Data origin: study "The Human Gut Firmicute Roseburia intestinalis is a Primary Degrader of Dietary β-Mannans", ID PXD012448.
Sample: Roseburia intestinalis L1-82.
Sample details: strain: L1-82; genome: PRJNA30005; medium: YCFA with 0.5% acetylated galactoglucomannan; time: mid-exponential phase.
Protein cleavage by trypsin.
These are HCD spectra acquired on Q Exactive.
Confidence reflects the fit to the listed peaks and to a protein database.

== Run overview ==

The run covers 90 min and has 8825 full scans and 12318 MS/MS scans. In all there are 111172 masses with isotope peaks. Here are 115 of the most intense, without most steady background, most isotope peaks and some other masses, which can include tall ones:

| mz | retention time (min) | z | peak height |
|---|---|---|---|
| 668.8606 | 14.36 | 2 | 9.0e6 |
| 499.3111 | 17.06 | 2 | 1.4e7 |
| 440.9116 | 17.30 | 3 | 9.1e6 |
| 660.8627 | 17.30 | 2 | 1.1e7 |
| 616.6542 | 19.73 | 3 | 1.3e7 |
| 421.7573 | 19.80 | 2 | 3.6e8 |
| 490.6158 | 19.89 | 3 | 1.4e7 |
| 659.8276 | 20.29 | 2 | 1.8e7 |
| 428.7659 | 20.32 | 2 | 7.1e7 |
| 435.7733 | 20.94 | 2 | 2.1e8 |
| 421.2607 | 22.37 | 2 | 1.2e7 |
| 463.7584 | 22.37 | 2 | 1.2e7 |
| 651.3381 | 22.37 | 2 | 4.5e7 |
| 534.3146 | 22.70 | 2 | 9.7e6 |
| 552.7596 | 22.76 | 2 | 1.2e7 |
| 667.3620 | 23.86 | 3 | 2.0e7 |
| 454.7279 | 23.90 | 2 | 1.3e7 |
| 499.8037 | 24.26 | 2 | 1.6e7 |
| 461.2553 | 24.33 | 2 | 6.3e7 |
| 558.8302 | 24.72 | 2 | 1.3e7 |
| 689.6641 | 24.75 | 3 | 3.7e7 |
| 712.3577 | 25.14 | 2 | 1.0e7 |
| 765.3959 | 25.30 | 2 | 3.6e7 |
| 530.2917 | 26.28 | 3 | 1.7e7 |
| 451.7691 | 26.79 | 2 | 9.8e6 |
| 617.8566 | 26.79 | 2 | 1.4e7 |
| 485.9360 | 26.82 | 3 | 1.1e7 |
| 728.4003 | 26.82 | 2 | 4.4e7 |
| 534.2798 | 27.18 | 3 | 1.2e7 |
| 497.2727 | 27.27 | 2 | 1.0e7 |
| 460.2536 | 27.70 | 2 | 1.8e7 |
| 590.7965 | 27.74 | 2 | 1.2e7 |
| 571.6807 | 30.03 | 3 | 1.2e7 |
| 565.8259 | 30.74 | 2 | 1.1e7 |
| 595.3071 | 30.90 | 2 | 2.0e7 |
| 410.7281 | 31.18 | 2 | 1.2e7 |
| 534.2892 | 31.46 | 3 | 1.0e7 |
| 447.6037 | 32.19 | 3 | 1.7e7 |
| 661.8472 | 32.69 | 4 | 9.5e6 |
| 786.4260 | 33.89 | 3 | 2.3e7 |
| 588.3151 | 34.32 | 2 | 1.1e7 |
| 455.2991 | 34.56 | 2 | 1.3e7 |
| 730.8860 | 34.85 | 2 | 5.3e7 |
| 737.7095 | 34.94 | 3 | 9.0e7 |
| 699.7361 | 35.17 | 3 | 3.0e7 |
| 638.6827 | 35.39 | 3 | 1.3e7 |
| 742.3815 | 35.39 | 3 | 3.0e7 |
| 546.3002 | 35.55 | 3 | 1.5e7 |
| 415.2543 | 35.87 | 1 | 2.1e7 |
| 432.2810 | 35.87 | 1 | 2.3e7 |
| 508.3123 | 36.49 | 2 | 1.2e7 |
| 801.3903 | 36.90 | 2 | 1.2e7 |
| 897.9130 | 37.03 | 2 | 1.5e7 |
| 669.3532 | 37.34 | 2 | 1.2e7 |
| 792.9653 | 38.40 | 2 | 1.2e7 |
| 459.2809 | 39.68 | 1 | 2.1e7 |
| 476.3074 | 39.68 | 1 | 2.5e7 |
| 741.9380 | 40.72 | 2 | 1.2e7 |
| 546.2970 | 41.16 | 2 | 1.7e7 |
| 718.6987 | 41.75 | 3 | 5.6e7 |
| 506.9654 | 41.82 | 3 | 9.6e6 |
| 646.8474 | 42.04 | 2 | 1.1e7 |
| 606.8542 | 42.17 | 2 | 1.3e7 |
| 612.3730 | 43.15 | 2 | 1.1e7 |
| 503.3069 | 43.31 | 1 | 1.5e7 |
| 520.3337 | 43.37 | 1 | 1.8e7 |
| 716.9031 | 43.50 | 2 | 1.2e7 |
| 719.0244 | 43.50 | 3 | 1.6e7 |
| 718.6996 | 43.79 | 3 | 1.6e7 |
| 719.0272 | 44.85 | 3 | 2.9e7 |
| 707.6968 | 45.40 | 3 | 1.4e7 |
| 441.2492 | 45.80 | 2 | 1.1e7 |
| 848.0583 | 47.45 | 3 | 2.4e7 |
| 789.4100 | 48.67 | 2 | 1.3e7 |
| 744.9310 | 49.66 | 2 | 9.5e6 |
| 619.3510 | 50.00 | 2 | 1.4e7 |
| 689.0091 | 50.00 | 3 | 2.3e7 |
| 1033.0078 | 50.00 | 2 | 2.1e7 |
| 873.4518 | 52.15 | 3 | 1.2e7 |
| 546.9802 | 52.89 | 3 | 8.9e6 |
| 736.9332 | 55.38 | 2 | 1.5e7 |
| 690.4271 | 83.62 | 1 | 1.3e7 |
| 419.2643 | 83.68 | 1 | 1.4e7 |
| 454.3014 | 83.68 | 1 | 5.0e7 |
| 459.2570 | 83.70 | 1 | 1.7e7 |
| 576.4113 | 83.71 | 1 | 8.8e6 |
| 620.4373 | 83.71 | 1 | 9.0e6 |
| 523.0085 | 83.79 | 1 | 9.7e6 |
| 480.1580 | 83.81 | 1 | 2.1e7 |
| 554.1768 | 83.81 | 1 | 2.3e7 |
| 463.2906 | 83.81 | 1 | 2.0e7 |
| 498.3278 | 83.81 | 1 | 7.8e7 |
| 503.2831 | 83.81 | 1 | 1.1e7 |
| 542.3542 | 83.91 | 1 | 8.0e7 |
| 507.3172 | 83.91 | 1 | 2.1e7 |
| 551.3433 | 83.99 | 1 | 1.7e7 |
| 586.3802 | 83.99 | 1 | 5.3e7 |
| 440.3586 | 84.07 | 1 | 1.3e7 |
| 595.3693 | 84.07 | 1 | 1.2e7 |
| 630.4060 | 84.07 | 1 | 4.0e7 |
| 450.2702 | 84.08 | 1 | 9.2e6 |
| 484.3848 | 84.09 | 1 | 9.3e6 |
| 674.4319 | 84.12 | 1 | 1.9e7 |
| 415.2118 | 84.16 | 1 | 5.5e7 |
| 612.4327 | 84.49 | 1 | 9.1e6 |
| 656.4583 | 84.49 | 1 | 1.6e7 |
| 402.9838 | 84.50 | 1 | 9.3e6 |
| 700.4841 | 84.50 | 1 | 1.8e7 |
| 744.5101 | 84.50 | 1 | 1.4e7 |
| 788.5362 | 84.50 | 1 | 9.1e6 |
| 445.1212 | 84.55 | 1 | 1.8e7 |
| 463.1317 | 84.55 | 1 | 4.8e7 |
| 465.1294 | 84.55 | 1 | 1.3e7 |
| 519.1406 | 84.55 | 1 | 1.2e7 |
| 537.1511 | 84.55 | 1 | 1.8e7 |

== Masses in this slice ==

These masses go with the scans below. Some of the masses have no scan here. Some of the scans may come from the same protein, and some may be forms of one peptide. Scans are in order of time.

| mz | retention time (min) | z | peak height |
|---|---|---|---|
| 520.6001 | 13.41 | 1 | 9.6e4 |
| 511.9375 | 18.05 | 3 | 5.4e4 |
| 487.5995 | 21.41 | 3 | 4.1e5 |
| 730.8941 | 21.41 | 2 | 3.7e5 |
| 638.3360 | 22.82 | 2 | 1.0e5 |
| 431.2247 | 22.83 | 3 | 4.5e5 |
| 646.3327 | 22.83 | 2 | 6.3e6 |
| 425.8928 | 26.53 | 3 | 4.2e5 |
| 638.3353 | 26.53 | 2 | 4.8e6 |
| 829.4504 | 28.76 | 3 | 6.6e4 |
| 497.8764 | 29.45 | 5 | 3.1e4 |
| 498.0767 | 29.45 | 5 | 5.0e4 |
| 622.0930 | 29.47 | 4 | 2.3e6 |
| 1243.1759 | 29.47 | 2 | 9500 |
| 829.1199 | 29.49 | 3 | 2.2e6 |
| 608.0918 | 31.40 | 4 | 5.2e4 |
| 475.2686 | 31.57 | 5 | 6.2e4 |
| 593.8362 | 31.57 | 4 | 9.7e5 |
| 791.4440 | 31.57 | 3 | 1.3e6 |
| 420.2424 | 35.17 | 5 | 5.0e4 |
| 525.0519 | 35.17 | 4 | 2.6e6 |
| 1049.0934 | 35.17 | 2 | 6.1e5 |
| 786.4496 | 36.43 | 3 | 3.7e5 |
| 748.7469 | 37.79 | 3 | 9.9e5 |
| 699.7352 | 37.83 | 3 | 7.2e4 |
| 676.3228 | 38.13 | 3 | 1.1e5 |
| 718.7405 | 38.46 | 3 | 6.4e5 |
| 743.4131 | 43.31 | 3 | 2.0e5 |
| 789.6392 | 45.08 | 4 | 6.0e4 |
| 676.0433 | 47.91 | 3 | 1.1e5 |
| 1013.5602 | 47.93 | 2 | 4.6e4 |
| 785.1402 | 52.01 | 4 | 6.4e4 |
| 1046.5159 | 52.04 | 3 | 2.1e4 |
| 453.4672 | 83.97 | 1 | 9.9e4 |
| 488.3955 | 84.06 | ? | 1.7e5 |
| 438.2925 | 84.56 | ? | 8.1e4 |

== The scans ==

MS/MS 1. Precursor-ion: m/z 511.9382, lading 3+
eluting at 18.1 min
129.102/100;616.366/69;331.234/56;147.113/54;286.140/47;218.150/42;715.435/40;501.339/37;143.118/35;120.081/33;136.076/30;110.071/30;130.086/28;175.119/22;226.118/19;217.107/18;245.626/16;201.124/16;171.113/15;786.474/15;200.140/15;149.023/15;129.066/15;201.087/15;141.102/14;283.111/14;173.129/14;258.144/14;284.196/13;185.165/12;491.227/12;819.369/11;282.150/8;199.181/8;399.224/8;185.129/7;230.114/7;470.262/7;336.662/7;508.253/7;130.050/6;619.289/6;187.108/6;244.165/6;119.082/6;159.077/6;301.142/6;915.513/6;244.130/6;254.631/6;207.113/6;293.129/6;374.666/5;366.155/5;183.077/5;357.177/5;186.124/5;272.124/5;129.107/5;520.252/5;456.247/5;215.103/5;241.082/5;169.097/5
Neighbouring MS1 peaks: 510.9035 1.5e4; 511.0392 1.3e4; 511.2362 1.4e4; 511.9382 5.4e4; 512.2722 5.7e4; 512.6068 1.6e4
Best match: (+57.02)-GKM(+15.99)TQEAVDGILAK
Probability correct: 30%
Other contenders: GK(+57.02)M(+15.99)TQEAVDGILAK (confidence 30%)
These differ only in where the modification sits.
Annotation for the leading candidate:
y1-H2O: 129.102
y6: 616.366
y3: 331.234
y1: 147.113
int AVD: 286.140
y2: 218.150
y7: 715.435
y5: 501.339
y1-NH3: 130.086
b2-NH3: 226.118
y2-NH3: 201.124
y8: 786.474
y2-H2O: 200.140
int GIL: 284.196
b4: 491.227
b7: 819.369
int DGIL: 399.224
b5: 619.289
b5-H2O++: 301.142
y9: 915.513
b6++: 374.666
b6-NH3++: 366.155
int VDG: 272.124

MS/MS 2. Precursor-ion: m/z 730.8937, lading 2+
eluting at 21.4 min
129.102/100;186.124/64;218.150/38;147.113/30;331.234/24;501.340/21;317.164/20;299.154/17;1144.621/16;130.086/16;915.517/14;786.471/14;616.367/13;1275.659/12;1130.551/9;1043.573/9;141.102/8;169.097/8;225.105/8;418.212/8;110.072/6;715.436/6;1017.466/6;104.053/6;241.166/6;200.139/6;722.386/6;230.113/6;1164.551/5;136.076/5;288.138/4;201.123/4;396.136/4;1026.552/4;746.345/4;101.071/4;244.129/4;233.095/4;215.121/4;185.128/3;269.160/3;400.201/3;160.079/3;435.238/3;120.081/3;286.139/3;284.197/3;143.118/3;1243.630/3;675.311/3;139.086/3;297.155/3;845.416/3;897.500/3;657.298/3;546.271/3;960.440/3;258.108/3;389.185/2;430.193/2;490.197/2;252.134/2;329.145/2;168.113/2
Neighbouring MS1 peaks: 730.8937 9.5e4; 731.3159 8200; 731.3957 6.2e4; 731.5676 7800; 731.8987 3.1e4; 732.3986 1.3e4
Best match: GKMTQEAVDGILAK
Probability correct: 99%
Annotation:
y1-H2O: 129.102
b2: 186.124
y2: 218.150
y1: 147.113
y3: 331.234
y5: 501.340
b3: 317.164
b3-H2O: 299.154
y11: 1144.621
y1-NH3: 130.086
y9: 915.517
y8: 786.471
y6: 616.367
y12: 1275.659
b11: 1130.551
y10: 1043.573
b2-NH3: 169.097
b4: 418.212
y7: 715.436
b10: 1017.466
immonium M: 104.053
y2-H2O: 200.139
int TQ: 230.113
y2-NH3: 201.123
y10-NH3: 1026.552
b7: 746.345
immonium Q: 101.071
int MT: 233.095
int LA: 185.128
b4-H2O: 400.201
int AVD: 286.139
int GIL: 284.197
b12: 1243.630
b6: 675.311
b8: 845.416
y9-H2O: 897.500
b6-H2O: 657.298
b5: 546.271
b9: 960.440
int QE: 258.108
int TQEA: 430.193
int MTQE: 490.197
int QEA: 329.145
b2-H2O: 168.113

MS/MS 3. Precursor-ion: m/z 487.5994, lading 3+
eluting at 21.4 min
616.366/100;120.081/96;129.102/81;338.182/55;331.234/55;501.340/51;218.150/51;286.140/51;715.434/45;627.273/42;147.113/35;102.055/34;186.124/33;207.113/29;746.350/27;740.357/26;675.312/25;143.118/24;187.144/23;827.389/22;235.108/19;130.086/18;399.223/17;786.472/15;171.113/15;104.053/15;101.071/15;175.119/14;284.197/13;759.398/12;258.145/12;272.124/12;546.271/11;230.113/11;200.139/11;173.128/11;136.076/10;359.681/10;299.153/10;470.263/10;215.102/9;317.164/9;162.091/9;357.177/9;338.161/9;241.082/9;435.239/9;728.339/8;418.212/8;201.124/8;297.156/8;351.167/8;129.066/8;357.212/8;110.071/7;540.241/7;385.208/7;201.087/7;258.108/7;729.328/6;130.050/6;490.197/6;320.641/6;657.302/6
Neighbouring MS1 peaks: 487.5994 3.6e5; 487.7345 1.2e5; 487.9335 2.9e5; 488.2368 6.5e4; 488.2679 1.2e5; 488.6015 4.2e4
The same neutral mass as scan 2, at another charge and at about the same time. Recurring here: scan 2's b7, y1, y2, y3, y5, y6, y7 and y8.
Best match: GKMTQEAVDGILAK
Probability correct: 99%
Annotation:
y6: 616.366
y1-H2O: 129.102
y3: 331.234
y5: 501.340
y2: 218.150
int AVD: 286.140
y7: 715.434
y1: 147.113
immonium E: 102.055
b2: 186.124
b7: 746.350
b6: 675.312
int AV-CO: 143.118
y1-NH3: 130.086
int DGIL: 399.223
y8: 786.472
int AV: 171.113
immonium M: 104.053
immonium Q: 101.071
int GIL: 284.197
int VDG: 272.124
b5: 546.271
int TQ: 230.113
y2-H2O: 200.139
b3-H2O: 299.153
int VD: 215.102
b3: 317.164
b6++: 338.161
b7-H2O: 728.339
b4: 418.212
y2-NH3: 201.124
int VDGI: 385.208
int EA: 201.087
int QE: 258.108
b7-NH3: 729.328
int MTQE: 490.197
b6-H2O: 657.302

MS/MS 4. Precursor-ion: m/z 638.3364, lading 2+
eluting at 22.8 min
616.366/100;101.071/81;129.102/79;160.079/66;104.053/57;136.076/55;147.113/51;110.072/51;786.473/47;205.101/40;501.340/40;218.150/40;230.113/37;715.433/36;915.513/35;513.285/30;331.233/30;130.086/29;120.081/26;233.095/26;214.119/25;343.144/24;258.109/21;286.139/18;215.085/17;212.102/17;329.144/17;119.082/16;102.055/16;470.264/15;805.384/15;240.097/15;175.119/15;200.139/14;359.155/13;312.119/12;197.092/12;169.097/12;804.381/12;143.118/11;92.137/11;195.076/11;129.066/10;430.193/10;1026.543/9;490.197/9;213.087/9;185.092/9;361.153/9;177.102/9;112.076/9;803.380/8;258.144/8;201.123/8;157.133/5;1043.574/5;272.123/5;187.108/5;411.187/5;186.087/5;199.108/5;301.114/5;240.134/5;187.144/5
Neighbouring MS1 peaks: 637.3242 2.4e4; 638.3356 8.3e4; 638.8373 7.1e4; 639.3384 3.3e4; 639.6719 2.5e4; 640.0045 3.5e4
Against scan 2, this peptide measures about 185.11 Da lighter. The peaks in common include that scan's y2, y3, y5, y6, y7, y8, y9 and y10. Moved by the same mass: scan 2's b4 to 233.095 (b2 here), b5 to 361.153 (b3 here), b6 to 490.197 (b4 here).
Best match: MTQEAVDGILAK
Probability correct: 99%
Annotation:
y6: 616.366
immonium Q: 101.071
y1-H2O: 129.102
immonium M: 104.053
y1: 147.113
y8: 786.473
a2: 205.101
y5: 501.340
y2: 218.150
int TQ: 230.113
y7: 715.433
y9: 915.513
y10-H2O++: 513.285
y3: 331.233
y1-NH3: 130.086
b2: 233.095
b3-H2O: 343.144
int QE: 258.109
int AVD: 286.139
b2-H2O: 215.085
int TQ-H2O: 212.102
int QEA: 329.144
immonium E: 102.055
int QE-H2O: 240.097
y2-H2O: 200.139
int TQE: 359.155
int TQEA: 430.193
y10-NH3: 1026.543
b4: 490.197
b3: 361.153
y2-NH3: 201.123
y10: 1043.574
int VDG: 272.123

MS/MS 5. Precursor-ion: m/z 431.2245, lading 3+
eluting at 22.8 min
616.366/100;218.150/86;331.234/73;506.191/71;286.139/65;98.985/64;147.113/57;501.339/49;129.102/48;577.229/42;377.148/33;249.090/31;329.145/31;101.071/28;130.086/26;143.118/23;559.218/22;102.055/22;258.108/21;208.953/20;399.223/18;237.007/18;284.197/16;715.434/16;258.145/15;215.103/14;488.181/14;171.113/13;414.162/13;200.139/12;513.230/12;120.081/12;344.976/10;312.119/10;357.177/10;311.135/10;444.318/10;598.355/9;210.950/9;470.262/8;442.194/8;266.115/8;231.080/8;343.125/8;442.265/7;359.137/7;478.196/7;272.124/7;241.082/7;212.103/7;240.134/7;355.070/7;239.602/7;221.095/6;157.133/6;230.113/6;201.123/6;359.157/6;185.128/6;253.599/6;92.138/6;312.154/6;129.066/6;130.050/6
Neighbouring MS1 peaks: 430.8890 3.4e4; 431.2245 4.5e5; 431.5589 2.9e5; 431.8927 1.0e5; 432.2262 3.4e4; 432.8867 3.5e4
Against scan 4, this peptide measures about 15.99 Da heavier. The peaks in common include that scan's y1, y2, y3, y5, y6 and y7. Moved by the same mass: scan 4's b2 to 249.090, b3 to 377.148, b4 to 506.191.
Best match: M(+15.99)TQEAVDGILAK
Probability correct: 99%
Annotation:
y6: 616.366
y2: 218.150
y3: 331.234
b4: 506.191
int AVD: 286.139
y1: 147.113
y5: 501.339
y1-H2O: 129.102
b5: 577.229
b3: 377.148
b2: 249.090
int QEA: 329.145
immonium Q: 101.071
y1-NH3: 130.086
int AV-CO: 143.118
b5-H2O: 559.218
immonium E: 102.055
int QE: 258.108
int DGIL: 399.223
int GIL: 284.197
y7: 715.434
int VD: 215.103
b4-H2O: 488.181
int AV: 171.113
y2-H2O: 200.139
b5-CH4SO: 513.230
int QEA-H2O: 311.135
y4: 444.318
y6-H2O: 598.355
b4-CH4SO: 442.194
b2-H2O: 231.080
b3-H2O: 359.137
a4: 478.196
int VDG: 272.124
int TQ-H2O: 212.103
a2: 221.095
int LA-CO: 157.133
int TQ: 230.113
y2-NH3: 201.123
int TQE: 359.157
int LA: 185.128

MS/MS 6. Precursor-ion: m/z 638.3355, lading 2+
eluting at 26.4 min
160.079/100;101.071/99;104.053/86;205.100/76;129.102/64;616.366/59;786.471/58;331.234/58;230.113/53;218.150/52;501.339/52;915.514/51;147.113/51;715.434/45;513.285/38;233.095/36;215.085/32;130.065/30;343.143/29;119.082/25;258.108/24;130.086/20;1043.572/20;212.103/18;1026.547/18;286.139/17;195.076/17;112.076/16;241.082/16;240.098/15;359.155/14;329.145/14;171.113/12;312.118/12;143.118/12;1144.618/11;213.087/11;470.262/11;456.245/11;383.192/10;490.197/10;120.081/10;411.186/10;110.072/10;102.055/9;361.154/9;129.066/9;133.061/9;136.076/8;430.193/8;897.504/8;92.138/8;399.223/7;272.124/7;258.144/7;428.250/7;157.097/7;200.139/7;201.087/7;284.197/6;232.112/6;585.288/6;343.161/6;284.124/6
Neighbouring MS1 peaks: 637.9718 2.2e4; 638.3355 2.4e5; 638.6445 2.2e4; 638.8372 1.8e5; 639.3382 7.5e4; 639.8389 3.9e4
Same precursor as scan 4, but 4 min later. Recurring here: scan 4's y2, y3, y5, y6, y7, y8, y9 and y10.
Best match: MTQEAVDGILAK
Probability correct: 99%
Annotation:
immonium Q: 101.071
immonium M: 104.053
a2: 205.100
y1-H2O: 129.102
y6: 616.366
y8: 786.471
y3: 331.234
int TQ: 230.113
y2: 218.150
y5: 501.339
y9: 915.514
y1: 147.113
y7: 715.434
y10-H2O++: 513.285
b2: 233.095
b2-H2O: 215.085
b3-H2O: 343.143
int QE: 258.108
y1-NH3: 130.086
y10: 1043.572
int TQ-H2O: 212.103
y10-NH3: 1026.547
int AVD: 286.139
int QE-H2O: 240.098
int TQE: 359.155
int QEA: 329.145
int AV: 171.113
int AV-CO: 143.118
y11: 1144.618
b4: 490.197
immonium E: 102.055
b3: 361.154
int TQEA: 430.193
y9-H2O: 897.504
int DGIL: 399.223
int VDG: 272.124
y2-H2O: 200.139
int EA: 201.087
int GIL: 284.197
int AVDG: 343.161

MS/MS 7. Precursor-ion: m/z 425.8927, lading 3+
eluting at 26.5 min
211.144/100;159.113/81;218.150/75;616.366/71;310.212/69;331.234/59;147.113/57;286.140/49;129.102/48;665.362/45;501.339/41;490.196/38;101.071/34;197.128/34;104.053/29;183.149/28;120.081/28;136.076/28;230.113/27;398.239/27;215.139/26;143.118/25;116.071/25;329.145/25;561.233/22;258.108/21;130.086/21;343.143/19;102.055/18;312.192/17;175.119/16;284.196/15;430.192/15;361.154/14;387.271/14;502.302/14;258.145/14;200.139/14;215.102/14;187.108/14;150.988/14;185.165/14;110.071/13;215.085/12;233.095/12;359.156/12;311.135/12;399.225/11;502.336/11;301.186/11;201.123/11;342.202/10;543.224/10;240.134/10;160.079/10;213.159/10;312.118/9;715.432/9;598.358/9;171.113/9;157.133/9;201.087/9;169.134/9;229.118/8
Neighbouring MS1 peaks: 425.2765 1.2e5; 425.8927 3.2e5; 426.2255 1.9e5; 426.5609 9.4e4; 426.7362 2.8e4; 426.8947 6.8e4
The same neutral mass as scan 6, at another charge and at about the same time. Shared peaks include that scan's b3, b4, y1, y2, y3, y5, y6 and y7.
Best match: MTQEAVDGILAK
Probability correct: 99%
Annotation:
y2: 218.150
y6: 616.366
y3: 331.234
y1: 147.113
int AVD: 286.140
y1-H2O: 129.102
y5: 501.339
b4: 490.196
immonium Q: 101.071
immonium M: 104.053
int QEA: 329.145
b5: 561.233
y1-NH3: 130.086
b3-H2O: 343.143
immonium E: 102.055
int GIL: 284.196
int TQEA: 430.192
b3: 361.154
y2-H2O: 200.139
b2-H2O: 215.085
b2: 233.095
int TQE: 359.156
int QEA-H2O: 311.135
int DGIL: 399.225
y2-NH3: 201.123
b5-H2O: 543.224
y7: 715.432
y6-H2O: 598.358

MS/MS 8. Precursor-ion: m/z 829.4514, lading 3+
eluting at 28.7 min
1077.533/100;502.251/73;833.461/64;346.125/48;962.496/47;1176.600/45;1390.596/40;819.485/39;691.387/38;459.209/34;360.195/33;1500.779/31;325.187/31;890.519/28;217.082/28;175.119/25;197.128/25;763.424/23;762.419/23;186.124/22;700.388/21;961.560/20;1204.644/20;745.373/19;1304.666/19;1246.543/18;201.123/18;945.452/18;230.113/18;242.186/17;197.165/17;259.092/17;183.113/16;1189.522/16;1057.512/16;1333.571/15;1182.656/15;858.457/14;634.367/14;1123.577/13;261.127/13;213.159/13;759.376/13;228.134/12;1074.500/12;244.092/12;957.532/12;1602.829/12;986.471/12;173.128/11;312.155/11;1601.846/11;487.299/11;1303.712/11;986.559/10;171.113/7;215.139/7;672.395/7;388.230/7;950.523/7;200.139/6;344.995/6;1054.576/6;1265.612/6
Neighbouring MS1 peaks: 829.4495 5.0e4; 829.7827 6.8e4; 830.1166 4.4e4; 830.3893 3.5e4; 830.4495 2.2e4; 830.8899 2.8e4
Best match: KISEEIGKTPVQVN(+0.98)EAAGFVVNR
Probability correct: 99%
Annotation:
y10: 1077.533
y8: 833.461
int SEE: 346.125
y9: 962.496
y11: 1176.600
y6: 691.387
int ISEE: 459.209
y14: 1500.779
int PVQ: 325.187
y1: 175.119
y7: 762.419
b6: 700.388
y12: 1304.666
b2: 242.186
y5: 634.367
y4: 487.299
b9: 986.559
a6: 672.395
y3: 388.230
y18++: 950.523

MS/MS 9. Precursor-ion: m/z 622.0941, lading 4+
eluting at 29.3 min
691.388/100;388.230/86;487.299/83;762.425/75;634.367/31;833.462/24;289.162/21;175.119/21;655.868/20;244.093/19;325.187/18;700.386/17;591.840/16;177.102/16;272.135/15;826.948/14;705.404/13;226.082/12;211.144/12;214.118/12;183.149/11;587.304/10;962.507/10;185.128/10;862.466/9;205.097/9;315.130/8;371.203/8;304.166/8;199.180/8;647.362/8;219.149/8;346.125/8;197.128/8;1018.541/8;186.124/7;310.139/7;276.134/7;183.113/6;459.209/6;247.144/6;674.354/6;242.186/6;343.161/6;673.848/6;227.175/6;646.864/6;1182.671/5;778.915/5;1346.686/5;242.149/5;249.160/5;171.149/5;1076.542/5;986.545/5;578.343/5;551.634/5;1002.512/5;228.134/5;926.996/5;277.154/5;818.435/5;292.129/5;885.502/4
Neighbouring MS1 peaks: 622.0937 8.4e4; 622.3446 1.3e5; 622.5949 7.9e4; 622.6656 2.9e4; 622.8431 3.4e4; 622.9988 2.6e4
Against scan 8, this peptide measures about 0.99 Da lighter. Recurring here: that scan's y1, y3, y4, y5, y6, y7, y8 and y9. Shifted by that mass: scan 8's y10 to 1076.542.
Best match: KISEEIGKTPVQVNEAAGFVVNR
Probability correct: 99%
Annotation:
y6: 691.388
y3: 388.230
y4: 487.299
y7: 762.425
y5: 634.367
y8: 833.462
y2: 289.162
y1: 175.119
b12++: 655.868
int NE: 244.093
int PVQ: 325.187
b6: 700.386
b11++: 591.840
int GF-CO: 177.102
y2-NH3: 272.135
b15++: 826.948
b13++: 705.404
int NE-H2O: 226.082
int VN: 214.118
b5: 587.304
y9: 962.507
b16++: 862.466
int GF: 205.097
int NEA: 315.130
y3-NH3: 371.203
int GFV: 304.166
b12-NH3++: 647.362
int FV-CO: 219.149
int SEE: 346.125
int PV: 197.128
int GK: 186.124
int AGF: 276.134
int ISEE: 459.209
int FV: 247.144
b2: 242.186
int VNE: 343.161
b12-H2O++: 646.864
b11: 1182.671
y10: 1076.542
b9: 986.545
b15+++: 551.634
int VQ: 228.134
b15-NH3++: 818.435
b8: 885.502

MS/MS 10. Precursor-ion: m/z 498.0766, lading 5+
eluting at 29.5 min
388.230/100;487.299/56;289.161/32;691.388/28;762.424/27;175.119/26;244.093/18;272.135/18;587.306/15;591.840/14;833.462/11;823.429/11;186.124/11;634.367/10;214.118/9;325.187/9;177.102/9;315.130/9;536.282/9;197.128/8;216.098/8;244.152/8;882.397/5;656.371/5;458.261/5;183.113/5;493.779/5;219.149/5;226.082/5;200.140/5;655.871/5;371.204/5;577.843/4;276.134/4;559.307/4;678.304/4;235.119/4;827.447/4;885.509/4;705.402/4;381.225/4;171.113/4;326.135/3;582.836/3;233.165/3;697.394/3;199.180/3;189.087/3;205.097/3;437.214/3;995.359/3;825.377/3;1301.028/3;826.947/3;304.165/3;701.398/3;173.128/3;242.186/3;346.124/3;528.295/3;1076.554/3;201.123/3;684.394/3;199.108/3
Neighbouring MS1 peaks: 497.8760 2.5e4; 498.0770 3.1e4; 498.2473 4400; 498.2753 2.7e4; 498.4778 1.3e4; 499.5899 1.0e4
Best match: KISEEIGKTPVQVNEAAGFVVNR selected as M+1
Probability correct: 99%
Annotation:
y3: 388.230
y4: 487.299
y2: 289.161
y6: 691.388
y7: 762.424
y1: 175.119
int NE: 244.093
y2-NH3: 272.135
b5: 587.306
b11++: 591.840
y8: 833.462
int GK: 186.124
y5: 634.367
int VN: 214.118
int PVQ: 325.187
int GF-CO: 177.102
int NEA: 315.130
int PV: 197.128
int NE-CO: 216.098
y4++: 244.152
b12++ isotope: 656.371
b4: 458.261
int IS-H2O: 183.113
b9++: 493.779
int NE-H2O: 226.082
b12++: 655.871
y3-NH3: 371.204
int AGF: 276.134
a5: 559.307
b15++ isotope: 827.447
b8: 885.509
b13++: 705.402
int IG: 171.113
b11-H2O++: 582.836
int GF: 205.097
b15++: 826.947
int GFV: 304.165
int IS-CO: 173.128
b2: 242.186
int SEE: 346.124
y10: 1076.554
int IS: 201.123
int TP: 199.108

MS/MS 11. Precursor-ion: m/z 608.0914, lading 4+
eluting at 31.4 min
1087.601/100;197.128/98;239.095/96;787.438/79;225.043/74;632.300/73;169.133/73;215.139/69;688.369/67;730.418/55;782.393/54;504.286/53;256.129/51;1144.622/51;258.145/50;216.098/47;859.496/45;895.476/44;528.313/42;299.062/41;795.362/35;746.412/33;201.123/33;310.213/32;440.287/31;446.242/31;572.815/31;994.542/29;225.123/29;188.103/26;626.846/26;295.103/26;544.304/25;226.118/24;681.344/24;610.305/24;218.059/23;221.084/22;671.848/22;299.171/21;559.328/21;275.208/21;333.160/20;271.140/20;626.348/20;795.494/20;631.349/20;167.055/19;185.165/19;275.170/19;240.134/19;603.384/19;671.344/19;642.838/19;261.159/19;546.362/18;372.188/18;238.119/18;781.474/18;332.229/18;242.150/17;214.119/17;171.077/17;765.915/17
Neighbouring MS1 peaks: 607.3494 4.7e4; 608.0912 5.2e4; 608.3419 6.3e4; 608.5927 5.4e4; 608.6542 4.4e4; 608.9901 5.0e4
Best match: (+57.02)-M(+15.99)KLIEVIAGVNTPDETVSAIKK
Probability correct: 25%
Other contenders: M(+15.99)K(+57.02)LIEVIAGVNTPDETVSAIKK (confidence 15%)
These differ only in where the modification sits.
Annotation for the leading candidate:
y10: 1087.601
b6: 787.438
b5: 688.369
b3: 446.242
y10++: 544.304
b4: 559.328
y2: 275.208
b2: 333.160
b5-NH3: 671.344
y12-H2O++: 642.838
y5: 546.362

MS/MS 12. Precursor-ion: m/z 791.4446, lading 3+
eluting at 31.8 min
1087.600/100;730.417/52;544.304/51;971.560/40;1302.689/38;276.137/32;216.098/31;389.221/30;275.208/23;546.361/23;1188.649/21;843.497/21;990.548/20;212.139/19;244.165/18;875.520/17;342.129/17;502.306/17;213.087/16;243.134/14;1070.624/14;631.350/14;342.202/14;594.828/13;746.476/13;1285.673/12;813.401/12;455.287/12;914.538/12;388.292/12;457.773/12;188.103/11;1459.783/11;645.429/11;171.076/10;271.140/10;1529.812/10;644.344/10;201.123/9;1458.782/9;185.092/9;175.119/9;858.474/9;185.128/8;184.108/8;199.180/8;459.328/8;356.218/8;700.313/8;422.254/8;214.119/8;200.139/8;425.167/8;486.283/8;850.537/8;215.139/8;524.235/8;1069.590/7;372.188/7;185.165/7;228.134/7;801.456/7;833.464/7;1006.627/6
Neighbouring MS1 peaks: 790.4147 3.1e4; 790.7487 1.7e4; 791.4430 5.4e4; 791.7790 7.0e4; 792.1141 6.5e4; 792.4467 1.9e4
Best match: M(+15.99)KLIEVIAGVNTPDETVSAIKK
Probability correct: 99%
Annotation:
y10: 1087.600
b6: 730.417
y10++: 544.304
b9: 971.560
y12: 1302.689
b2: 276.137
int NT: 216.098
b3: 389.221
y2: 275.208
y5: 546.361
y11: 1188.649
b7: 843.497
y9: 990.548
b2-CH4SO: 212.139
y8: 875.520
int PDE: 342.129
b4: 502.306
int PD: 213.087
int IE: 243.134
b10: 1070.624
b5: 631.350
int IEV: 342.202
y11++: 594.828
y7: 746.476
y12-NH3: 1285.673
int LIEV: 455.287
b8: 914.538
y3: 388.292
b8++: 457.773
int NT-CO: 188.103
y14 isotope: 1459.783
y6: 645.429
int GVN: 271.140
y15: 1529.812
int TV: 201.123
y14: 1458.782
int PD-CO: 185.092
int IA: 185.128
y4: 459.328
int LIE: 356.218
b7++: 422.254
int VN: 214.119
b9++: 486.283
b8-CH4SO: 850.537
int IE-CO: 215.139
y10-H2O: 1069.590
int GVNT: 372.188
int AGV: 228.134
b10-CH4SO: 1006.627

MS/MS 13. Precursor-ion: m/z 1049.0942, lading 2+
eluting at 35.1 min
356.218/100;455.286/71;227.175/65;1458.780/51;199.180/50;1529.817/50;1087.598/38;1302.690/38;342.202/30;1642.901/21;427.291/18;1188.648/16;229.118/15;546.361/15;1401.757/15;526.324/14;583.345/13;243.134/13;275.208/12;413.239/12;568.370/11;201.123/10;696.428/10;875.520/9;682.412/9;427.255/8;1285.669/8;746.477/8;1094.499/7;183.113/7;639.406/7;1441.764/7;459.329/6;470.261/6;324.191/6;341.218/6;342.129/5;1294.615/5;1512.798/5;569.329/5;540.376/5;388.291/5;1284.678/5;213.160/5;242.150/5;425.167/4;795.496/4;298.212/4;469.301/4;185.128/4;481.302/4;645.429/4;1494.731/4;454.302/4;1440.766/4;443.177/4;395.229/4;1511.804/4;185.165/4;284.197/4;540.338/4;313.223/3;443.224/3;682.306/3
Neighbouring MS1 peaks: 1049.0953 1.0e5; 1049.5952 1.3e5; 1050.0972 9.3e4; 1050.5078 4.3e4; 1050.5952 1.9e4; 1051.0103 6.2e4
Relative to scan 12, the neutral mass is about 275.14 Da lighter. Recurring here: scan 12's y6, y7, y8, y10, y11, y12, y14 and y15. Shifted by that mass: scan 12's b4 to 227.175 (b2 here), b5 to 356.218 (b3 here), b6 to 455.286 (b4 here), b7 to 568.370 (b5 here), b8 to 639.406 (b6 here).
Best match: LIEVIAGVNTPDETVSAIKK
Probability correct: 99%
Annotation:
b3: 356.218
b4: 455.286
b2: 227.175
y14: 1458.780
a2: 199.180
y15: 1529.817
y10: 1087.598
y12: 1302.690
int IEV: 342.202
y16: 1642.901
a4: 427.291
y11: 1188.648
int EV: 229.118
y5: 546.361
y13: 1401.757
int IE: 243.134
y2: 275.208
int EVIA: 413.239
b5: 568.370
int TV: 201.123
b7: 696.428
y8: 875.520
y12-NH3: 1285.669
y7: 746.477
int TV-H2O: 183.113
b6: 639.406
y14-NH3: 1441.764
y4: 459.329
int IEV-H2O: 324.191
int VIAG: 341.218
int PDE: 342.129
y15-NH3: 1512.798
a5: 540.376
y3: 388.291
y12-H2O: 1284.678
int VI: 213.160
int IAG: 242.150
b8: 795.496
int IA: 185.128
y6: 645.429
y14-H2O: 1440.766
int TPDE: 443.177
y15-H2O: 1511.804
int VI-CO: 185.165
int VIA: 284.197
int AIK: 313.223

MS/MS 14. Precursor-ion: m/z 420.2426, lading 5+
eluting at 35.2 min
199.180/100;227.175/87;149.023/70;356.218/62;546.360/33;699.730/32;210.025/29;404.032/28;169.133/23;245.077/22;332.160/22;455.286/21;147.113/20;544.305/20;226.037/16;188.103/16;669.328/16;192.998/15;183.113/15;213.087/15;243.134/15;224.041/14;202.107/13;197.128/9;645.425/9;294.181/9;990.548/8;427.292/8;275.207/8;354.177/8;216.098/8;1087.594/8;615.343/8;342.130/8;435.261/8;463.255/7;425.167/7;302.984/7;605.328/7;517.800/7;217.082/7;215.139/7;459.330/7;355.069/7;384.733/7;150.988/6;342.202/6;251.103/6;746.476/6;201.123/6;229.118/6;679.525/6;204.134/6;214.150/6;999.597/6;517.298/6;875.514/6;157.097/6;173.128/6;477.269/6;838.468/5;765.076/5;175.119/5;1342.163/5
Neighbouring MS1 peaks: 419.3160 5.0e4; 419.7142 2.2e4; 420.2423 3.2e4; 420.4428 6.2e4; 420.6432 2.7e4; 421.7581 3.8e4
The same neutral mass as scan 13, in a different charge state and at about the same time. The peaks in common include scan 13's b4, y2, y4, y5, y6, y7, y8 and y10.
Best match: LIEVIAGVNTPDETVSAIKK
Probability correct: 99%
Annotation:
a2: 199.180
b2: 227.175
b3: 356.218
y5: 546.360
p+++: 699.730
int DE: 245.077
b4: 455.286
y1: 147.113
y10++: 544.305
int NT-CO: 188.103
int TV-H2O: 183.113
int PD: 213.087
int IE: 243.134
y6: 645.425
y9: 990.548
a4: 427.292
y2: 275.207
int NT: 216.098
y10: 1087.594
int PDE: 342.130
int DE-CO: 217.082
int IE-CO: 215.139
y4: 459.330
int IEV: 342.202
y7: 746.476
int TV: 201.123
int EV: 229.118
y8: 875.514
int GV: 157.097
int TV-CO: 173.128

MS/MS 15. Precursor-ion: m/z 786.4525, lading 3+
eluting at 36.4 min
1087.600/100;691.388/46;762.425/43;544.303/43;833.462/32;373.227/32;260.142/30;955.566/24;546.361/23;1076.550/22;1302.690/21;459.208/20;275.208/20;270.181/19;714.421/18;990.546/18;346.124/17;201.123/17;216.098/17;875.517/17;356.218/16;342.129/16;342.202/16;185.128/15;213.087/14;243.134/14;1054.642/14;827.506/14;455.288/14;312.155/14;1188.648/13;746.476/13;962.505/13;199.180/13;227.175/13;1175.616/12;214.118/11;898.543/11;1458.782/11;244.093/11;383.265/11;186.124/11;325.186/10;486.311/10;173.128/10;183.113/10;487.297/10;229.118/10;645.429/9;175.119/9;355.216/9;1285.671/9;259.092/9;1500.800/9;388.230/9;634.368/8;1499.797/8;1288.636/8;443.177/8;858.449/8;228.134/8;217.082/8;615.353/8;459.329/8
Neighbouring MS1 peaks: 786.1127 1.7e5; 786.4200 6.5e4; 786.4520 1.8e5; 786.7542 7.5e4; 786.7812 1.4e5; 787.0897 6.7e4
Best match: MKLIEVIAGVNTPDETVSAIKK selected as M+1
Probability correct: 99%
Annotation:
y10: 1087.600
y10++: 544.303
b3: 373.227
b2: 260.142
b9: 955.566
y5: 546.361
y12: 1302.690
y2: 275.208
b6: 714.421
y9: 990.546
int DET: 346.124
int TV: 201.123
int NT: 216.098
y8: 875.517
int LIE: 356.218
int PDE: 342.129
int IEV: 342.202
int IA: 185.128
int PD: 213.087
int IE: 243.134
b10: 1054.642
b7: 827.506
int LIEV: 455.288
y11: 1188.648
y7: 746.476
int LI-CO: 199.180
int LI: 227.175
int VN: 214.118
b8: 898.543
y14: 1458.782
int VN-CO: 186.124
b4: 486.311
int TV-CO: 173.128
int TV-H2O: 183.113
int EV: 229.118
y6: 645.429
b3-H2O: 355.216
y12-NH3: 1285.671
int TPDE: 443.177
int AGV: 228.134
b5: 615.353
y4: 459.329

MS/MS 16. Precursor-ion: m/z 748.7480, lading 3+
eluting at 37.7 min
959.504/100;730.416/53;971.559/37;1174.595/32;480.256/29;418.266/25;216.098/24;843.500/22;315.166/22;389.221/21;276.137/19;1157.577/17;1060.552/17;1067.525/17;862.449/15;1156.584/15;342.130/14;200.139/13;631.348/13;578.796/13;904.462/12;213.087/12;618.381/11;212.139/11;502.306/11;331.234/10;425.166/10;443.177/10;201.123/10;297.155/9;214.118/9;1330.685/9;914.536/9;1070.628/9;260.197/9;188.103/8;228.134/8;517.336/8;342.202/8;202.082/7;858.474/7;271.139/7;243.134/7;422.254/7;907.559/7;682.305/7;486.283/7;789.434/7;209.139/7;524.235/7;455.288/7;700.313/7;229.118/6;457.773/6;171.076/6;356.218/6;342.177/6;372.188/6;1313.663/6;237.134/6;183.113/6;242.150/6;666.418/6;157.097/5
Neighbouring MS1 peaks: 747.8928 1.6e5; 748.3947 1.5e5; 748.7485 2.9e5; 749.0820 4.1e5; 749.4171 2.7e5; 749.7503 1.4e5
Compared with scan 12, the neutral mass is about 128.09 Da lighter. The peaks in common include that scan's b6, b7, b7++, b8, b8++, b9, b9++ and b10. Moved by the same mass: scan 12's y3 to 260.197 (y2 here), y4 to 331.234 (y3 here), y5 to 418.266 (y4 here), y6 to 517.336 (y5 here), y7 to 618.381 (y6 here).
Best match: M(+15.99)KLIEVIAGVNTPDETVSAIK
Probability correct: 99%
Annotation:
y9: 959.504
b6: 730.416
b9: 971.559
y11: 1174.595
y9++: 480.256
y4: 418.266
int NT: 216.098
b7: 843.500
b3: 389.221
b2: 276.137
y11-NH3: 1157.577
y10: 1060.552
y8: 862.449
y11-H2O: 1156.584
int PDE: 342.130
b5: 631.348
y11-H2O++: 578.796
int PD: 213.087
y6: 618.381
b2-CH4SO: 212.139
b4: 502.306
y3: 331.234
int TPDE: 443.177
y4-NH3++: 201.123
int VN: 214.118
y13: 1330.685
b8: 914.536
b10: 1070.628
y2: 260.197
int NT-CO: 188.103
int AGV: 228.134
y5: 517.336
int IEV: 342.202
int GVN: 271.139
int IE: 243.134
b7++: 422.254
b9-CH4SO: 907.559
b9++: 486.283
int LIEV: 455.288
int EV: 229.118
b8++: 457.773
int LIE: 356.218
int AGVN: 342.177
int GVNT: 372.188
y13-NH3: 1313.663
int IAG: 242.150
b6-CH4SO: 666.418
int GV: 157.097
Probably mixed in: ISNLYDLDETIAK (2+), giving b3 315.166, y7 789.434, y8 904.462, y9 1067.525

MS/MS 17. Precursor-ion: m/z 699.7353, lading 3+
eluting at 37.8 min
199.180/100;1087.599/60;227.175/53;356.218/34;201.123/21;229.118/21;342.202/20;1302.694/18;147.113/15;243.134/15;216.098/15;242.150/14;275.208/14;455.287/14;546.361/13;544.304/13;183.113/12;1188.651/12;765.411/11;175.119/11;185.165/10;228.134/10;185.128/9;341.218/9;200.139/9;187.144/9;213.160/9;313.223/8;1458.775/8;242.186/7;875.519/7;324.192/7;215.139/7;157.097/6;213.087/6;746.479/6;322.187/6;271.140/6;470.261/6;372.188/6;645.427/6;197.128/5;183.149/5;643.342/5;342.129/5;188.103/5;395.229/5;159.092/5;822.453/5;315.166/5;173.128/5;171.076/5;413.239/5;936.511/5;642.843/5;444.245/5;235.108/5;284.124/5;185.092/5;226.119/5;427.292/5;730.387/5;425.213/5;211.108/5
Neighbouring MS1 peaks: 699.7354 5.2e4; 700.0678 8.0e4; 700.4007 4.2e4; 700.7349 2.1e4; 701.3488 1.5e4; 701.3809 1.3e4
The same neutral mass as scan 14, at another charge, but 3 min later. Recurring here: that scan's y1, y2, y5, y6, y7, y8, y10 and y10++.
Best match: LIEVIAGVNTPDETVSAIKK
Probability correct: 99%
Annotation:
a2: 199.180
y10: 1087.599
b2: 227.175
b3: 356.218
int TV: 201.123
int EV: 229.118
int IEV: 342.202
y12: 1302.694
y1: 147.113
int IE: 243.134
int NT: 216.098
int IAG: 242.150
y2: 275.208
b4: 455.287
y5: 546.361
y10++: 544.304
int TV-H2O: 183.113
y11: 1188.651
y15++: 765.411
int VI-CO: 185.165
int AGV: 228.134
int IA: 185.128
int VIAG: 341.218
int VI: 213.160
int AIK: 313.223
y14: 1458.775
int IK: 242.186
y8: 875.519
int IEV-H2O: 324.192
int IE-CO: 215.139
int GV: 157.097
int PD: 213.087
y7: 746.479
int GVN: 271.140
int GVNT: 372.188
y6: 645.427
y12-NH3++: 643.342
int PDE: 342.129
int NT-CO: 188.103
int VNT: 315.166
int TV-CO: 173.128
int EVIA: 413.239
y12-H2O++: 642.843
int PD-CO: 185.092
a4: 427.292
int EV-H2O: 211.108

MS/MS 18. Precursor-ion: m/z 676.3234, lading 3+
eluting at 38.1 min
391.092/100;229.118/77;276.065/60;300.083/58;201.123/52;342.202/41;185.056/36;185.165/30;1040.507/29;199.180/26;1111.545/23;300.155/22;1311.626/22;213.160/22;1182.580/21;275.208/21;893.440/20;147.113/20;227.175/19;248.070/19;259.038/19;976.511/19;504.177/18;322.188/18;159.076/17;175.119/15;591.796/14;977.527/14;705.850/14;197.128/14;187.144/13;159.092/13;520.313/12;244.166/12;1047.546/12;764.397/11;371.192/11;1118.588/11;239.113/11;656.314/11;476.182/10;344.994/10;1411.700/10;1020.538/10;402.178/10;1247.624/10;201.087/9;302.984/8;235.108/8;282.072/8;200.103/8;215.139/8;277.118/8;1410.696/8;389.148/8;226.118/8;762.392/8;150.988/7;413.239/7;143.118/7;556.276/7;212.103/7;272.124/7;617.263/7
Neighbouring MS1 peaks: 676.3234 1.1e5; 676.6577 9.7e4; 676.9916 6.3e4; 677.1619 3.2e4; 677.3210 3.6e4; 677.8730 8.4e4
Best match: DC(+57.02)DLIVEAAFENM(+15.99)EVKK
Probability correct: 99%
Annotation:
b3: 391.092
b2: 276.065
int DLI: 342.202
y8: 1040.507
y9: 1111.545
int VEA: 300.155
y11: 1311.626
y10: 1182.580
y2: 275.208
y7: 893.440
y1: 147.113
a2: 248.070
y8-CH4SO: 976.511
b4: 504.177
y10++: 591.796
y12++: 705.850
y9-CH4SO: 1047.546
y6: 764.397
int VEAA: 371.192
y10-CH4SO: 1118.588
y11++: 656.314
a4: 476.182
y12 isotope: 1411.700
y11-CH4SO: 1247.624
y12: 1410.696
int C(+57.02)DL: 389.148
y13++: 762.392
int IVEA: 413.239
y9++: 556.276
int EAA: 272.124
b5: 617.263

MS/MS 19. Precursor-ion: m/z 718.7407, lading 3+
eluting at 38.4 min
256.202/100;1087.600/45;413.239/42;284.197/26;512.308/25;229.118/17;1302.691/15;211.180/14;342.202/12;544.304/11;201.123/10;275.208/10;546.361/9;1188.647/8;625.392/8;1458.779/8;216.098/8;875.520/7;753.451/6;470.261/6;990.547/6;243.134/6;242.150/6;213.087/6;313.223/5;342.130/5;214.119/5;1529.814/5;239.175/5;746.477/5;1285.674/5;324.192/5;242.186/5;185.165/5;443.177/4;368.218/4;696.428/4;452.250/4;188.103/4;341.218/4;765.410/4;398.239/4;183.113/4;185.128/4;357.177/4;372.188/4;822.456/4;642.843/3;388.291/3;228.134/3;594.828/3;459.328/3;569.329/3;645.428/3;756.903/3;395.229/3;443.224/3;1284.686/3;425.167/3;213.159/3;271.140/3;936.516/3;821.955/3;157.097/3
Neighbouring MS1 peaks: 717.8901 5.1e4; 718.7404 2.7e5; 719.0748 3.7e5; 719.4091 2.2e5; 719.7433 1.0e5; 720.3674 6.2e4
Relative to scan 17, the neutral mass is about 57.02 Da heavier. Shared peaks include scan 17's y7, y8, y10, y10++, y11, y12, y14 and y15++. Moved by the same mass: that scan's b2 to 284.197, b3 to 413.239, b4 to 512.308.
Best match: (+57.02)-LIEVIAGVNTPDETVSAIKK
Probability correct: 75%
Annotation:
a2: 256.202
y10: 1087.600
b3: 413.239
b2: 284.197
b4: 512.308
int EV: 229.118
y12: 1302.691
int IEV: 342.202
y10++: 544.304
int TV: 201.123
y2: 275.208
y5: 546.361
y11: 1188.647
b5: 625.392
y14: 1458.779
int NT: 216.098
y8: 875.520
b7: 753.451
y9: 990.547
int IE: 243.134
int IAG: 242.150
int PD: 213.087
int AIK: 313.223
int PDE: 342.130
int VN: 214.119
y15: 1529.814
y7: 746.477
y12-NH3: 1285.674
int IEV-H2O: 324.192
int IK: 242.186
int VI-CO: 185.165
int TPDE: 443.177
b6: 696.428
int NT-CO: 188.103
int VIAG: 341.218
y15++: 765.410
int TV-H2O: 183.113
int IA: 185.128
int GVNT: 372.188
y16++ isotope: 822.456
y12-H2O++: 642.843
y3: 388.291
int AGV: 228.134
y11++: 594.828
y4: 459.328
y6: 645.428
y15-NH3++: 756.903
b3-H2O: 395.229
y12-H2O: 1284.686
int VI: 213.159
int GVN: 271.140
y16++: 821.955
int GV: 157.097

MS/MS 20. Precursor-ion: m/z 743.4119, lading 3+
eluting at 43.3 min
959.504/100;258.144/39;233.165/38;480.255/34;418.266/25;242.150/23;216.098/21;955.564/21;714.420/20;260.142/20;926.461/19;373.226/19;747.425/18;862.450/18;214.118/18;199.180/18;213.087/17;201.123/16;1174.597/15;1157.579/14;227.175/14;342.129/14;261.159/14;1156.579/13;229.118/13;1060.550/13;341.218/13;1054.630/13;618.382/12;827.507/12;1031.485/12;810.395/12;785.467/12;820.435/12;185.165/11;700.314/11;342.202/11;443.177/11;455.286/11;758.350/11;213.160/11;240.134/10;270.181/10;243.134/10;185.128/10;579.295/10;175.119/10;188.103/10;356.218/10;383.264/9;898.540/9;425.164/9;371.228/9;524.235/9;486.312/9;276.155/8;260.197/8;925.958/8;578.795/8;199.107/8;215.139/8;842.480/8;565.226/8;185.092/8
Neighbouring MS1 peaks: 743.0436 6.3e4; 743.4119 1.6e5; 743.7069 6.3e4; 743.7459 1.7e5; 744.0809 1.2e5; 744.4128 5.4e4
Compared with scan 16, this peptide measures about 16.01 Da lighter. Recurring here: scan 16's y2, y4, y6, y8, y9, y9++, y10 and y11. Moved by the same mass: that scan's b6 to 714.420, b7 to 827.507, b8 to 898.540, b9 to 955.564, b10 to 1054.630.
Best match: MKLIEVIAGVNTPDETVSAIK
Probability correct: 99%
Annotation:
y9: 959.504
int VSA: 258.144
y9++: 480.255
y4: 418.266
int IAG: 242.150
int NT: 216.098
b9: 955.564
b6: 714.420
b2: 260.142
b3: 373.226
y7: 747.425
y8: 862.450
int VN: 214.118
int LI-CO: 199.180
int PD: 213.087
y4-NH3++: 201.123
y11: 1174.597
y11-H2O isotope: 1157.579
int LI: 227.175
int PDE: 342.129
y11-H2O: 1156.579
int EV: 229.118
y10: 1060.550
int VIAG: 341.218
b10: 1054.630
y6: 618.382
b7: 827.507
int VI-CO: 185.165
int IEV: 342.202
int TPDE: 443.177
int LIEV: 455.286
int VI: 213.160
int VSA-H2O: 240.134
int IE: 243.134
int IA: 185.128
y11-H2O++ isotope: 579.295
int NT-CO: 188.103
int LIE: 356.218
b8: 898.540
int VSAI: 371.228
b4: 486.312
y2: 260.197
y11-H2O++: 578.795
int TP: 199.107
int IE-CO: 215.139
int PD-CO: 185.092

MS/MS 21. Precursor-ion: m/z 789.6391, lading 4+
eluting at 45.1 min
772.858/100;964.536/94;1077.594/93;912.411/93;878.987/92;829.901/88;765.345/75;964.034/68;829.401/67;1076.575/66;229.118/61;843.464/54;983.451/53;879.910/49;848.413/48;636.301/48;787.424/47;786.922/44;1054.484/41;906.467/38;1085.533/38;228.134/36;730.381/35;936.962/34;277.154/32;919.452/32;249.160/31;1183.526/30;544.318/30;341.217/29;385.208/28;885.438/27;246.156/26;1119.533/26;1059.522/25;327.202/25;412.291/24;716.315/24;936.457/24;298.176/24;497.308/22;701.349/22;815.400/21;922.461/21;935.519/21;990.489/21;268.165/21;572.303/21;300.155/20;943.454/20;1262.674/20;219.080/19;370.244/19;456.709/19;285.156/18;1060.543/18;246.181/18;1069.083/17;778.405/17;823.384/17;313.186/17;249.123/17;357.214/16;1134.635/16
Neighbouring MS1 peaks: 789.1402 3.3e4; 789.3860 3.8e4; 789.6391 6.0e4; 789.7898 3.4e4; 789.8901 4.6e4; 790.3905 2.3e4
Best match: ITPGLKEDLC(+57.02)KDC(+57.02)DLIVEAAFENM(+15.99)EVK selected as M+2
Probability correct: 90%
Annotation:
y7: 912.411
y6: 765.345
y8: 983.451
b15++: 879.910
y7-CH4SO: 848.413
y5: 636.301
y9: 1054.484
b16++ isotope: 936.962
y8-CH4SO: 919.452
y10: 1183.526
y10-CH4SO: 1119.533
b16++: 936.457
y6-CH4SO: 701.349
y9-CH4SO: 990.489
int PGL: 268.165
y5-CH4SO: 572.303
int VEA: 300.155
y7++: 456.709
y2: 246.181
b14++: 823.384
y3-H2O: 357.214

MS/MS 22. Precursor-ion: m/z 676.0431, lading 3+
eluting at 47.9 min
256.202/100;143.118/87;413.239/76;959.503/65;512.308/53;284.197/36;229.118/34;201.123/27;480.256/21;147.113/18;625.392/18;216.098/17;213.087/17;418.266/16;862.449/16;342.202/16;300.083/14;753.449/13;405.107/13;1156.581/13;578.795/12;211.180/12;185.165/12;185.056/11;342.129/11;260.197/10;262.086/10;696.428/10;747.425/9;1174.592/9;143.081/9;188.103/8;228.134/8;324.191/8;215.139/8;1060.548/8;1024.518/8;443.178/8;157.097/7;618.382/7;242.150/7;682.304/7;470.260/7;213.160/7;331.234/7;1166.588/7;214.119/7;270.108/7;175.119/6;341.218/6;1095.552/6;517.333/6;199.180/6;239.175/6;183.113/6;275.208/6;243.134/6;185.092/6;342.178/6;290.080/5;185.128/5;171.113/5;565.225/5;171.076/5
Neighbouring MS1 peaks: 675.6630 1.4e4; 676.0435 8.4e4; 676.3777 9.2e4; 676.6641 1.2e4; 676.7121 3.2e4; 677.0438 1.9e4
Relative to scan 20, this peptide measures about 202.11 Da lighter. Recurring here: scan 20's y4, y6, y7, y8, y9, y9++, y10 and y11. Shifted by that mass: scan 20's b6 to 512.308 (b4 here), b7 to 625.392 (b5 here), b8 to 696.428 (b6 here), b9 to 753.449 (b7 here).
Best match: (+57.02)-LIEVIAGVNTPDETVSAIK
Probability correct: 90%
Annotation:
a2: 256.202
a1: 143.118
b3: 413.239
y9: 959.503
b4: 512.308
b2: 284.197
int EV: 229.118
y4-NH3++: 201.123
y9++: 480.256
y1: 147.113
b5: 625.392
int NT: 216.098
int PD: 213.087
y4: 418.266
y8: 862.449
int IEV: 342.202
b7: 753.449
y11-H2O: 1156.581
y11-H2O++: 578.795
int VI-CO: 185.165
int PDE: 342.129
y2: 260.197
b6: 696.428
y7: 747.425
y11: 1174.592
int NT-CO: 188.103
int AGV: 228.134
int IEV-H2O: 324.191
int IE-CO: 215.139
y10: 1060.548
int TPDE: 443.178
int GV: 157.097
y6: 618.382
int IAG: 242.150
int VI: 213.160
y3: 331.234
int VN: 214.119
int VIAG: 341.218
y5: 517.333
int IE: 243.134
int PD-CO: 185.092
int AGVN: 342.178
int IA: 185.128
b1: 171.113

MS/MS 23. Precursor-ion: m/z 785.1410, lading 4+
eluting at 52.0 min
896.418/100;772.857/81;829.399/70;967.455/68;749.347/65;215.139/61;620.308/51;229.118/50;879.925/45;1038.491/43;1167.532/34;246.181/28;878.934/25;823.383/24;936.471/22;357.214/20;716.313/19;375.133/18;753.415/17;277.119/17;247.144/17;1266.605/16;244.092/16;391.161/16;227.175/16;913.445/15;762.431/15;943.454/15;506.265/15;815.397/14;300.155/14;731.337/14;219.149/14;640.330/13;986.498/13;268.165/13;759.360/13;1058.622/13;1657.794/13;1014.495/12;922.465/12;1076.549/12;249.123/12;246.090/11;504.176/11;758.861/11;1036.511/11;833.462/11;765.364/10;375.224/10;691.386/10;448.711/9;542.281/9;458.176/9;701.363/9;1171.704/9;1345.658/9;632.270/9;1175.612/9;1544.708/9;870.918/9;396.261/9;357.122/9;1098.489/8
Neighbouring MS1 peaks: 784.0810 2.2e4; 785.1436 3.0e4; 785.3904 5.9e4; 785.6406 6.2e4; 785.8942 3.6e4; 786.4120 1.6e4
Best match: ITPGLKEDLC(+57.02)KDC(+57.02)DLIVEAAFENMEVK
Probability correct: 98%
Annotation:
y7: 896.418
y8: 967.455
y6: 749.347
b2: 215.139
y5: 620.308
int DL: 229.118
b15++: 879.925
y9: 1038.491
y10: 1167.532
y2: 246.181
b14++: 823.383
b16++: 936.471
y3-H2O: 357.214
int ENM: 375.133
int FE: 277.119
y11: 1266.605
int EN: 244.092
int FEN: 391.161
int LI: 227.175
y4: 506.265
int VEA: 300.155
y6-H2O: 731.337
int PGLKED: 640.330
int PGL: 268.165
int FE-CO: 249.123
int NM: 246.090
int DC(+57.02)DL: 504.176
y3: 375.224
y7++: 448.711
b15-H2O++: 870.918
int PGLK: 396.261
int ENM-H2O: 357.122

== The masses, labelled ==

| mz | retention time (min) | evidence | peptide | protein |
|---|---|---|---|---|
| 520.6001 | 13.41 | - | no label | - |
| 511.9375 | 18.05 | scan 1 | (+57.02)-GKM(+15.99)TQEAVDGILAK (only a guess) | hbd, if the peptide is right |
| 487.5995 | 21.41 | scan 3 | GKMTQEAVDGILAK | hbd |
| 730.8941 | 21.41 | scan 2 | GKMTQEAVDGILAK | hbd |
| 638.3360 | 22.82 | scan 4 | MTQEAVDGILAK | hbd |
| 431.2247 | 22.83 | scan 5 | M(+15.99)TQEAVDGILAK | hbd |
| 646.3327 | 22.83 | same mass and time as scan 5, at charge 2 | M(+15.99)TQEAVDGILAK | hbd |
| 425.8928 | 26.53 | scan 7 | MTQEAVDGILAK | hbd |
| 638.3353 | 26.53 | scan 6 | MTQEAVDGILAK | hbd |
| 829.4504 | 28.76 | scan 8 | KISEEIGKTPVQVN(+0.98)EAAGFVVNR | hbd |
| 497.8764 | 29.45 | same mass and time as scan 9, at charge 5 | KISEEIGKTPVQVNEAAGFVVNR | hbd |
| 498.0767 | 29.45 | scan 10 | KISEEIGKTPVQVNEAAGFVVNR selected as M+1 | hbd |
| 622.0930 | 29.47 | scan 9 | KISEEIGKTPVQVNEAAGFVVNR | hbd |
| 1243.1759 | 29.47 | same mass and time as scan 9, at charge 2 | KISEEIGKTPVQVNEAAGFVVNR | hbd |
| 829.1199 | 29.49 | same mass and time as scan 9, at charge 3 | KISEEIGKTPVQVNEAAGFVVNR | hbd |
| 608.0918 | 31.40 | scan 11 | (+57.02)-M(+15.99)KLIEVIAGVNTPDETVSAIKK (only a guess) | hbd, if the peptide is right |
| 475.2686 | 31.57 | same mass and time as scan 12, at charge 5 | M(+15.99)KLIEVIAGVNTPDETVSAIKK | hbd |
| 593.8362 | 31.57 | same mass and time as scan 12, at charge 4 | M(+15.99)KLIEVIAGVNTPDETVSAIKK | hbd |
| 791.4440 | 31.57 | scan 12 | M(+15.99)KLIEVIAGVNTPDETVSAIKK | hbd |
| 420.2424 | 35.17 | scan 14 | LIEVIAGVNTPDETVSAIKK | hbd |
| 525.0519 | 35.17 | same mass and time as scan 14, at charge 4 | LIEVIAGVNTPDETVSAIKK | hbd |
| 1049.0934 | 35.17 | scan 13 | LIEVIAGVNTPDETVSAIKK | hbd |
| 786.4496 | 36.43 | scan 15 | MKLIEVIAGVNTPDETVSAIKK selected as M+1 | hbd |
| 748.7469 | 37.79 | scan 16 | M(+15.99)KLIEVIAGVNTPDETVSAIK | hbd |
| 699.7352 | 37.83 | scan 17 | LIEVIAGVNTPDETVSAIKK | hbd |
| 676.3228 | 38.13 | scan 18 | DC(+57.02)DLIVEAAFENM(+15.99)EVKK | hbd |
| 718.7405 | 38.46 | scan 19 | (+57.02)-LIEVIAGVNTPDETVSAIKK (uncertain) | hbd, if the peptide is right |
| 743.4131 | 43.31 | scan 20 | MKLIEVIAGVNTPDETVSAIK | hbd |
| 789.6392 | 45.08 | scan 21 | ITPGLKEDLC(+57.02)KDC(+57.02)DLIVEAAFENM(+15.99)EVK selected as M+2 | hbd |
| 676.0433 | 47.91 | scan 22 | (+57.02)-LIEVIAGVNTPDETVSAIK | hbd |
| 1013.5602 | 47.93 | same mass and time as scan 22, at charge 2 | (+57.02)-LIEVIAGVNTPDETVSAIK | hbd |
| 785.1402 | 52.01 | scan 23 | ITPGLKEDLC(+57.02)KDC(+57.02)DLIVEAAFENMEVK | hbd |
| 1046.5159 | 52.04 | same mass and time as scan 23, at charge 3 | ITPGLKEDLC(+57.02)KDC(+57.02)DLIVEAAFENMEVK | hbd |
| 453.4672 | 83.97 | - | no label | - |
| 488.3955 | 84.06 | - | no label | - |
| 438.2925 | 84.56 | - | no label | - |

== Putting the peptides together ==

- Scans 2, 3, 4, 5, 6, 7, 8, 9, 10, 12, 13, 14, 15, 16, 17, 18, 20, 21, 22 and 23: 9 peptides of 3-hydroxybutyryl-CoA dehydrogenase (hbd, A0AAQ2UA55). These scans cover residues 55-96 and 144-187 of its 290 residues. Scans 1, 11 and 19 may belong here too.